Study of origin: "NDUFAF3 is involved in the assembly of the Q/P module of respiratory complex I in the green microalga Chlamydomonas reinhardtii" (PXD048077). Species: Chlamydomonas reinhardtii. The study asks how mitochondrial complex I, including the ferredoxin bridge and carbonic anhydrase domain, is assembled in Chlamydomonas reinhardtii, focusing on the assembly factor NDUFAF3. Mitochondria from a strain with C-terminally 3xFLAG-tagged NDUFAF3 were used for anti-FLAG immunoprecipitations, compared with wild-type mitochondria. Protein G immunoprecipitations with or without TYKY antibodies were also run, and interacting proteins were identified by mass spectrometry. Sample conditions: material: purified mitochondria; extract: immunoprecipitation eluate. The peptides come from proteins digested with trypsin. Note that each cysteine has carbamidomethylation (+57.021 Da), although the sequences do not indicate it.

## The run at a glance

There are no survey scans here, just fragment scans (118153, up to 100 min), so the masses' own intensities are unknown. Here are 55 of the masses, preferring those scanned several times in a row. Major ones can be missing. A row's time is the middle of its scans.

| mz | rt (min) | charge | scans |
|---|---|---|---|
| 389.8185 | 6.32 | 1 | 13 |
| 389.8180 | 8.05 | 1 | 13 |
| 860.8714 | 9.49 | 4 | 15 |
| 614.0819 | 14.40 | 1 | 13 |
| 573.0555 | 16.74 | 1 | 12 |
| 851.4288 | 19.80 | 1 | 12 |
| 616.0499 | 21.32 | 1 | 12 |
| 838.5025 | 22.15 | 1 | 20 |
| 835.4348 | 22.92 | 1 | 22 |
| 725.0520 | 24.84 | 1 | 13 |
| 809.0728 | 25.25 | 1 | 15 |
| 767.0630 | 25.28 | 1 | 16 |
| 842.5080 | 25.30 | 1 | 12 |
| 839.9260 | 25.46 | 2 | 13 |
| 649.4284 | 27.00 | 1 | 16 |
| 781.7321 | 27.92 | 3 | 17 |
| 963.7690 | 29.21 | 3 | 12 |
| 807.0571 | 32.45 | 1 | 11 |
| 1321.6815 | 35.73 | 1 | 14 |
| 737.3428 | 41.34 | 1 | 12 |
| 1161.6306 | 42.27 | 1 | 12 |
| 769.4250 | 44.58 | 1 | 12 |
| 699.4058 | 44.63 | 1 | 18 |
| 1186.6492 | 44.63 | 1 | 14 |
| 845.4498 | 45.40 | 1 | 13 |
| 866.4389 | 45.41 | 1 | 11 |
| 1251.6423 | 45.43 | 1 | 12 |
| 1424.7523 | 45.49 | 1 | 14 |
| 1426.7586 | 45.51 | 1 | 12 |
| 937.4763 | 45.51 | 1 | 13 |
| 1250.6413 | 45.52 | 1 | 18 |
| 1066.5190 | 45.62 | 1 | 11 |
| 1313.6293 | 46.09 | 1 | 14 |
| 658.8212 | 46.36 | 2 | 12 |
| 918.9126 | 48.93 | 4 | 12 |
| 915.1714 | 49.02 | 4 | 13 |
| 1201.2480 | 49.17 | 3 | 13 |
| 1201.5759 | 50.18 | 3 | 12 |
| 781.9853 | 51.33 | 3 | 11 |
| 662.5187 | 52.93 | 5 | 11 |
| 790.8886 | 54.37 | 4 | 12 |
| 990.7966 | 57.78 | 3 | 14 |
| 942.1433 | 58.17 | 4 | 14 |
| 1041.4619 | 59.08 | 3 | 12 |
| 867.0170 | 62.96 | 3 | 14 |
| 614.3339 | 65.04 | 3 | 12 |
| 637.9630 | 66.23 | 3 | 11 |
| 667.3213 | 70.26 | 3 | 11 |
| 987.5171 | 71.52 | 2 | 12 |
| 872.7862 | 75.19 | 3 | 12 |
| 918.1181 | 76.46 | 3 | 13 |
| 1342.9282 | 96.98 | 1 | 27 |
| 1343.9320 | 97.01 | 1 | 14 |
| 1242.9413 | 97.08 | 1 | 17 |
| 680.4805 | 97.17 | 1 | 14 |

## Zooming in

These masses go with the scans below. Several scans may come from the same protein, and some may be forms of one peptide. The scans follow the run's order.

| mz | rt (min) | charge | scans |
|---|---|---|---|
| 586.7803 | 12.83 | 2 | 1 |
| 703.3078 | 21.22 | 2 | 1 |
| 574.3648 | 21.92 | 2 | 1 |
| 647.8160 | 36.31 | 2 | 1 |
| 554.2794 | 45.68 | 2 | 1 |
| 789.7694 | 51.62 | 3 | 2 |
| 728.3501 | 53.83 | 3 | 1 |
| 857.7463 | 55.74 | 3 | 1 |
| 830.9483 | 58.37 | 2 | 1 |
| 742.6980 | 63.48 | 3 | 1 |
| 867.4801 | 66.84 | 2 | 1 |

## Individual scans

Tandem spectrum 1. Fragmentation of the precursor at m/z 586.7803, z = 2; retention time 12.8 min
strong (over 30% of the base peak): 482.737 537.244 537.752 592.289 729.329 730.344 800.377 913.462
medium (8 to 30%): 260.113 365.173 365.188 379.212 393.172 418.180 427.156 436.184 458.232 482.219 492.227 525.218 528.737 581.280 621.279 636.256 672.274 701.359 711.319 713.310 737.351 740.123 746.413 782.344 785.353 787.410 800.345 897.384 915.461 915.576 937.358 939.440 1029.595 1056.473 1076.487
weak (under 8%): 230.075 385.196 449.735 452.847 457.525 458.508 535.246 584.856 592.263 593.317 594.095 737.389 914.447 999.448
Fragment assignments: y3 at 436.184 | y4 at 535.246 | y6 at 729.329 | y6++ at 365.173 | y7 at 800.377 | y8 at 913.462 | y9++ at 537.244 | b5 at 581.280 | b7 at 737.389 | y3-H2O at 418.180 | y6-H2O at 711.319 | y9-NH3 at 1056.473 | y9-NH3++ at 528.737 | int. CLAH at 482.219
Likeliest peptide: VCLAHGVCEK
Posterior probability: 0.99
Source protein: isoleucine--tRNA ligase (CHLRE_16g651750v5, A8J9F3)

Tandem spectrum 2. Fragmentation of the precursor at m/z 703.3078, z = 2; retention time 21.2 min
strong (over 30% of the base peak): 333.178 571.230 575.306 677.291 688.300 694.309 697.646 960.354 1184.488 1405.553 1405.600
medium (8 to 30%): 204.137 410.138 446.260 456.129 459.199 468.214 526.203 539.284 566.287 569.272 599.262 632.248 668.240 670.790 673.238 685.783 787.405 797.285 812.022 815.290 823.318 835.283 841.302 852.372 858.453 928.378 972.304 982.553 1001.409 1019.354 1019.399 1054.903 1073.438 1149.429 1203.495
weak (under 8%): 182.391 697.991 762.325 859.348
Fragment assignments: y2 at 204.137 | y3 at 333.178 | y4 at 446.260 | y5 at 599.262 | y6 at 762.325 | b8 at 960.354 | b9 at 1073.438 | y7-NH3 at 859.348 | prec-H2O++ at 694.309 | prec at 1405.600
Likeliest peptide: ALEESNYELEGK with an aluminium ion in place of three protons (+23.958 Da) (unlocalised)
Posterior probability: 0.40

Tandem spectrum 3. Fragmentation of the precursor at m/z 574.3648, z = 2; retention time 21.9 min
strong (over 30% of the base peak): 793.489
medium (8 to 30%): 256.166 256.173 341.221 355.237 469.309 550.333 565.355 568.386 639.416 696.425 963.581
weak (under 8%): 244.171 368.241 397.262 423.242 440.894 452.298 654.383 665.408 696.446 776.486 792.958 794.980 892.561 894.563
Fragment assignments: y4 at 469.309 | y5 at 568.386 | y6 at 639.416 | y7 at 696.446 | y8 at 793.489 | y9 at 892.561 | y10 at 963.581 | b3 at 256.166 | b4 at 355.237 | prec-H2O++ at 565.355 | int. PGAVPK at 550.333
Likeliest peptide: LAAVPGAVPKPK
Posterior probability: 0.99
Source protein: isoleucine--tRNA ligase (CHLRE_16g651750v5, A8J9F3)

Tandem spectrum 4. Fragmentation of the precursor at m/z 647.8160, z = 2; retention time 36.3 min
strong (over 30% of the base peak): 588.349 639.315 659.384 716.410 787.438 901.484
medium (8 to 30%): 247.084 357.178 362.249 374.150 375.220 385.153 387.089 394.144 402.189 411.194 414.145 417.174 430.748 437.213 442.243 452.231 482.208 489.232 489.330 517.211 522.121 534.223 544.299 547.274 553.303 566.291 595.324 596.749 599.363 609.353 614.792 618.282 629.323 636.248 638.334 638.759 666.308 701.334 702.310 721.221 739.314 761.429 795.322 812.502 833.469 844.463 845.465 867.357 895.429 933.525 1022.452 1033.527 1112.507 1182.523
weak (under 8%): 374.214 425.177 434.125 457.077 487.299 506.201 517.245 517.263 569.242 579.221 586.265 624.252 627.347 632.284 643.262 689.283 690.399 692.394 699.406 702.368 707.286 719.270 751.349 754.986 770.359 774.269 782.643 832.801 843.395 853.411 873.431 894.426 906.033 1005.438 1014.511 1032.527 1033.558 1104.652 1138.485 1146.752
Fragment assignments: y4 at 374.214 | y5 at 487.299 | y6 at 588.349 | y7 at 659.384 | y8 at 716.410 | y9 at 787.438 | y10 at 844.463 | y11 at 901.484 | y12 at 1032.527 | b3 at 394.144 | b6 at 579.221 | b7 at 636.248 | b8 at 707.286 | y11-H2O++ at 442.243 | y12-H2O at 1014.511 | b8-H2O at 689.283
Likeliest peptide: FDMGGAGATLGAAR
Posterior probability: 0.99
Source protein: Cytosol aminopeptidase domain-containing protein (CHLRE_01g007700v5, A0A2K3E592)

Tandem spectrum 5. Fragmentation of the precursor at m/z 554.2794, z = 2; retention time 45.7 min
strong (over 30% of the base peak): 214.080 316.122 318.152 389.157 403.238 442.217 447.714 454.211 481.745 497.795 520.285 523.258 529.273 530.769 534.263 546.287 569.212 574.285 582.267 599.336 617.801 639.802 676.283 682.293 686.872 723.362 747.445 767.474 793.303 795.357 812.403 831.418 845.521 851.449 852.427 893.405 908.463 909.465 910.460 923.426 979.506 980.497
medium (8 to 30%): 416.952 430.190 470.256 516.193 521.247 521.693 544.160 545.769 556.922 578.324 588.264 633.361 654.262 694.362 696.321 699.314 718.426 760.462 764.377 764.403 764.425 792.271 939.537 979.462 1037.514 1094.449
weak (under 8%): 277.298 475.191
Fragment assignments: y4 at 520.285 | y5 at 633.361 | y6 at 764.403 | y7 at 851.449 | y8 at 908.463 | y9 at 979.506 | b6 at 475.191 | y9-NH3++ at 481.745 | b8-H2O at 699.314 | b9-H2O at 812.403 | prec-NH3++ at 545.769
Likeliest peptide: AGAGSMIELMK
Posterior probability: 0.90
Source protein: Cytosol aminopeptidase domain-containing protein (CHLRE_01g007700v5, A0A2K3E592)

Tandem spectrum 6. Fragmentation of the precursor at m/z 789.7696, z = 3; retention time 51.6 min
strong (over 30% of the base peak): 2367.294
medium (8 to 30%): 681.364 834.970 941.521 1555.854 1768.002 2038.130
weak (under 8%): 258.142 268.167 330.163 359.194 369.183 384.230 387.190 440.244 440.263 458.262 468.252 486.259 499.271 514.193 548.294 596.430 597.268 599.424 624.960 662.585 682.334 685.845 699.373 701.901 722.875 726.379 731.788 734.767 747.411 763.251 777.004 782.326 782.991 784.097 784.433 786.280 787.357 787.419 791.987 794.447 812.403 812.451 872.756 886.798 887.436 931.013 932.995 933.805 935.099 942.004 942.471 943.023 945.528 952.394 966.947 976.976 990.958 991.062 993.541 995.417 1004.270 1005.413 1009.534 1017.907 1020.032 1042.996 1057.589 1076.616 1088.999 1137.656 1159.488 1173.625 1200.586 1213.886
Fragment assignments: y11 at 1057.589 | y16 at 1555.854 | y17++ at 834.970 | y18 at 1768.002 | y19++ at 941.521 | y20++ at 991.062 | y21 at 2038.130 | b3 at 330.163 | b4 at 387.190 | b5 at 486.259 | b7 at 699.373 | b8 at 812.451 | y2-H2O at 258.142 | y19-NH3++ at 932.995 | b4-H2O at 369.183 | b5-H2O at 468.252 | b7-H2O at 681.364 | b7-NH3 at 682.334 | b8-H2O at 794.447 | a4 at 359.194 | a5 at 458.262 | prec-NH3+++ at 784.097 | prec at 2367.294
Likeliest peptide: ESLGVNVLPASSRPAGSVVIASEK
Posterior probability: 0.90
Source protein: isoleucine--tRNA ligase (CHLRE_16g651750v5, A8J9F3)

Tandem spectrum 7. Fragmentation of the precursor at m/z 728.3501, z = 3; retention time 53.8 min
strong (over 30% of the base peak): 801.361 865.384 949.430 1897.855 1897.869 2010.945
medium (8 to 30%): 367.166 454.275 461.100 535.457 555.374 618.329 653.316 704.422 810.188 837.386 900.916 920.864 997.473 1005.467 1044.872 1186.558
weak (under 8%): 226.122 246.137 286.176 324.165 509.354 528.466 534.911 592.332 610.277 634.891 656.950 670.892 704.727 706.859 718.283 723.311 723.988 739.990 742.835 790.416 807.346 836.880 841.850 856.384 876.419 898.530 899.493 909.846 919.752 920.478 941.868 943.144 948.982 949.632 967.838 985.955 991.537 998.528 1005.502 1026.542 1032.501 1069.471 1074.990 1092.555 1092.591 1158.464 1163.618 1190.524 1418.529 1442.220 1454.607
Fragment assignments: y13++ at 801.361 | y14++ at 836.880 | y15++ at 865.384 | y16++ at 900.916 | y17 at 1897.869 | y17++ at 949.430 | y18 at 2010.945 | b3 at 286.176 | y15-H2O++ at 856.384 | y18-NH3++ at 997.473 | y19-H2O++ at 1032.501 | b9-H2O at 790.416 | int. SVH at 324.165 | y14++ M+1 at 837.386
Likeliest peptide: TALPAGAPESVHWCDFPATR
Posterior probability: 0.90
Source protein: isoleucine--tRNA ligase (CHLRE_16g651750v5, A8J9F3)

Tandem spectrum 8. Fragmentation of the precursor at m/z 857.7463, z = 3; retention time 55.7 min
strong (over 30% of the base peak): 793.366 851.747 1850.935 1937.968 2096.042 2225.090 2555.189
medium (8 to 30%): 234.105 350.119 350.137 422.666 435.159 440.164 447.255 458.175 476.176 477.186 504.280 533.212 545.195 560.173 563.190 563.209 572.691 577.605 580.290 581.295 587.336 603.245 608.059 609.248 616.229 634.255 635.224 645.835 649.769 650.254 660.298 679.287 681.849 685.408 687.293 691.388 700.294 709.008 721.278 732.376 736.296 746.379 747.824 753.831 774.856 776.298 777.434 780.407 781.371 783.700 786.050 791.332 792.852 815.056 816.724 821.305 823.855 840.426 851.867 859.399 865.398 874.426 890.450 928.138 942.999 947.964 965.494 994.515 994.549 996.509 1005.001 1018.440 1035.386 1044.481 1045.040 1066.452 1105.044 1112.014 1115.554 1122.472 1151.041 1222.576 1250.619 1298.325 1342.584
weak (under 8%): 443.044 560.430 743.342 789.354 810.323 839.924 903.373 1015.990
Fragment assignments: y7 at 874.426 | y12++ at 691.388 | y14++ at 839.924 | y15++ at 890.450 | y16 at 1850.935 | y17 at 1937.968 | y18++ at 1005.001 | y19 at 2096.042 | y20 at 2225.090 | y22+++ at 815.056 | b5 at 476.176 | b6 at 563.209 | b7 at 634.255 | b8 at 721.278 | b16++ at 792.852 | y18-NH3++ at 996.509 | b5-H2O at 458.175 | b6-H2O at 545.195 | b7-H2O at 616.229 | b11-H2O at 1035.386 | prec-H2O+++ at 851.747 | y14++ M+1 at 840.426
Likeliest peptide: GASMESASATCHPLLAICQNPLSR
Posterior probability: 0.90
Source protein: Flagellar associated protein (CHLRE_14g614850v5, A0A2K3CXH6)

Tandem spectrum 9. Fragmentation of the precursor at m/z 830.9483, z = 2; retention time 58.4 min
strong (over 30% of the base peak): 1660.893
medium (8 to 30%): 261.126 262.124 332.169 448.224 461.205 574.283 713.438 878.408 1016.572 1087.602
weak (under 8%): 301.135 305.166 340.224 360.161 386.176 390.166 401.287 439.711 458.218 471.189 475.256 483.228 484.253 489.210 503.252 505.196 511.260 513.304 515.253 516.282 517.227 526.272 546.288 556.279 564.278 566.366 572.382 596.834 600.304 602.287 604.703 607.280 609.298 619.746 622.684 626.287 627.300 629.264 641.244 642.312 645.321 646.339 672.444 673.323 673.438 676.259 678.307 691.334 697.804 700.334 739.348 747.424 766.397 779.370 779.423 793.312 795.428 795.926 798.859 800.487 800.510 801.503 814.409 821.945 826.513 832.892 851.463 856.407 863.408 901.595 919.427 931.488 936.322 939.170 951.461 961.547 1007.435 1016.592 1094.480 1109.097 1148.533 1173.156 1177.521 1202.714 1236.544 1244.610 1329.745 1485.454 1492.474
Fragment assignments: y3 at 401.287 | y6 at 672.444 | y7 at 800.510 | y9 at 1016.572 | y10 at 1087.602 | y12 at 1329.745 | y14++ at 795.428 | b4 at 461.205 | b5 at 574.283 | b6 at 645.321 | b5-H2O at 556.279 | a5 at 546.288 | prec-H2O++ at 821.945 | prec at 1660.893 | y14++ M+1 at 795.926
Likeliest peptide: APYELADTQTGILLR
Posterior probability: 0.90
Source protein: Flagellar associated protein (CHLRE_14g614850v5, A0A2K3CXH6)

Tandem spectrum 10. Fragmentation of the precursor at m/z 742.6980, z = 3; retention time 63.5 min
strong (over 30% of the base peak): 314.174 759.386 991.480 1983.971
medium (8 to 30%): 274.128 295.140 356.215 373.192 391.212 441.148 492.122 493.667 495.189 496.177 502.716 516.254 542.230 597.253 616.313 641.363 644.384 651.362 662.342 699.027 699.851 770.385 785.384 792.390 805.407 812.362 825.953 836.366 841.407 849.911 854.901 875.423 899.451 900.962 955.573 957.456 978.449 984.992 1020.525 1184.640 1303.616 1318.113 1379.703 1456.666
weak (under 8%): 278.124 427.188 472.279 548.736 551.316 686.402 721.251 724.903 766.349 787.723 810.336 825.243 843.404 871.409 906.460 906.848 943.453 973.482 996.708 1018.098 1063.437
Fragment assignments: y5 at 662.342 | y6 at 759.386 | y7 at 906.460 | y14++ at 849.911 | y15++ at 899.451 | y17 at 1983.971 | b3 at 314.174 | b6 at 641.363 | b7 at 770.385 | y14-NH3++ at 841.407 | b12-NH3 at 1303.616
Likeliest peptide: [+42.0106]-SIADVLEGKDYSFPKEEEK
Posterior probability: 0.99
Source protein: isoleucine--tRNA ligase (CHLRE_16g651750v5, A8J9F3)

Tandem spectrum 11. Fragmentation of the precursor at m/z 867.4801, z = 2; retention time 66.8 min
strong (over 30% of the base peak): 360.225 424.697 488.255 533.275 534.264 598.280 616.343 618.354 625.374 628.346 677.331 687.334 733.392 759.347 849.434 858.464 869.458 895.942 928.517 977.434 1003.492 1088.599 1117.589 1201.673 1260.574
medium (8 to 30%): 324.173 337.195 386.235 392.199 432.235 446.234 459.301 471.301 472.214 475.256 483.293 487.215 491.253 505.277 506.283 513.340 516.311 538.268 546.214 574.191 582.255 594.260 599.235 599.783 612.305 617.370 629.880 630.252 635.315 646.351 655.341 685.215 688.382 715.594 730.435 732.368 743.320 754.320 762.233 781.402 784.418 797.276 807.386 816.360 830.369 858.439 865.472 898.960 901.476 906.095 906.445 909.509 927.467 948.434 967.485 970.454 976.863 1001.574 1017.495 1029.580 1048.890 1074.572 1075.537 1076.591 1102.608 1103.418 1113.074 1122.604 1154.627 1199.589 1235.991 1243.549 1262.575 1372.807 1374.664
Fragment assignments: y3 at 360.225 | y4 at 459.301 | y5 at 516.311 | y6 at 617.370 | y7 at 730.435 | y10 at 1001.574 | y11 at 1088.599 | y12 at 1201.673 | b6 at 533.275 | b7 at 646.351 | b8 at 733.392 | b12 at 1117.589 | b7-H2O at 628.346 | a6 at 505.277 | prec-H2O++ at 858.464
Likeliest peptide: YGAAGLLSGDVLTGVVNK
Posterior probability: 0.90
Source protein: Flagellar associated protein (CHLRE_14g614850v5, A0A2K3CXH6)

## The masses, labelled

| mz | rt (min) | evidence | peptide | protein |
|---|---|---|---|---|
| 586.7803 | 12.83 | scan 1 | VCLAHGVCEK | isoleucine--tRNA ligase (A8J9F3) |
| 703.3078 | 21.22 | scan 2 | ALEESNYELEGK and an aluminium ion in place of three protons (+23.958 Da), position not fixed by the fragments (only a guess) | - |
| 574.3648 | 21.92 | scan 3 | LAAVPGAVPKPK | isoleucine--tRNA ligase (A8J9F3) |
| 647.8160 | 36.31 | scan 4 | FDMGGAGATLGAAR | Cytosol aminopeptidase domain-containing protein (A0A2K3E592) |
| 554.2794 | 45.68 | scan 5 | AGAGSMIELMK | Cytosol aminopeptidase domain-containing protein (A0A2K3E592) |
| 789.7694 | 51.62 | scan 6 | ESLGVNVLPASSRPAGSVVIASEK | isoleucine--tRNA ligase (A8J9F3) |
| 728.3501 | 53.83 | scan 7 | TALPAGAPESVHWCDFPATR | isoleucine--tRNA ligase (A8J9F3) |
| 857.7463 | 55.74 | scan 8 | GASMESASATCHPLLAICQNPLSR | Flagellar associated protein (A0A2K3CXH6) |
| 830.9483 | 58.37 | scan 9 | APYELADTQTGILLR | Flagellar associated protein (A0A2K3CXH6) |
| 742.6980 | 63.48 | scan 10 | [+42.0106]-SIADVLEGKDYSFPKEEEK | isoleucine--tRNA ligase (A8J9F3) |
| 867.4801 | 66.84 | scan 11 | YGAAGLLSGDVLTGVVNK | Flagellar associated protein (A0A2K3CXH6) |

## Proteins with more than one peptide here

- Scans 1, 3, 6, 7 and 10: 5 peptides of isoleucine--tRNA ligase (CHLRE_16g651750v5, A8J9F3). These scans cover residues 2-20, 267-278, 358-367, 810-829 and 1058-1081 of its 1177 residues.
- Scans 4 and 5: 2 peptides of Cytosol aminopeptidase domain-containing protein (CHLRE_01g007700v5, A0A2K3E592). These scans cover residues 392-416 of its 617 residues.
- Scans 8, 9 and 11: 3 peptides of Flagellar associated protein (CHLRE_14g614850v5, A0A2K3CXH6). These scans cover residues 222-239, 471-494 and 1747-1761 of its 2057 residues.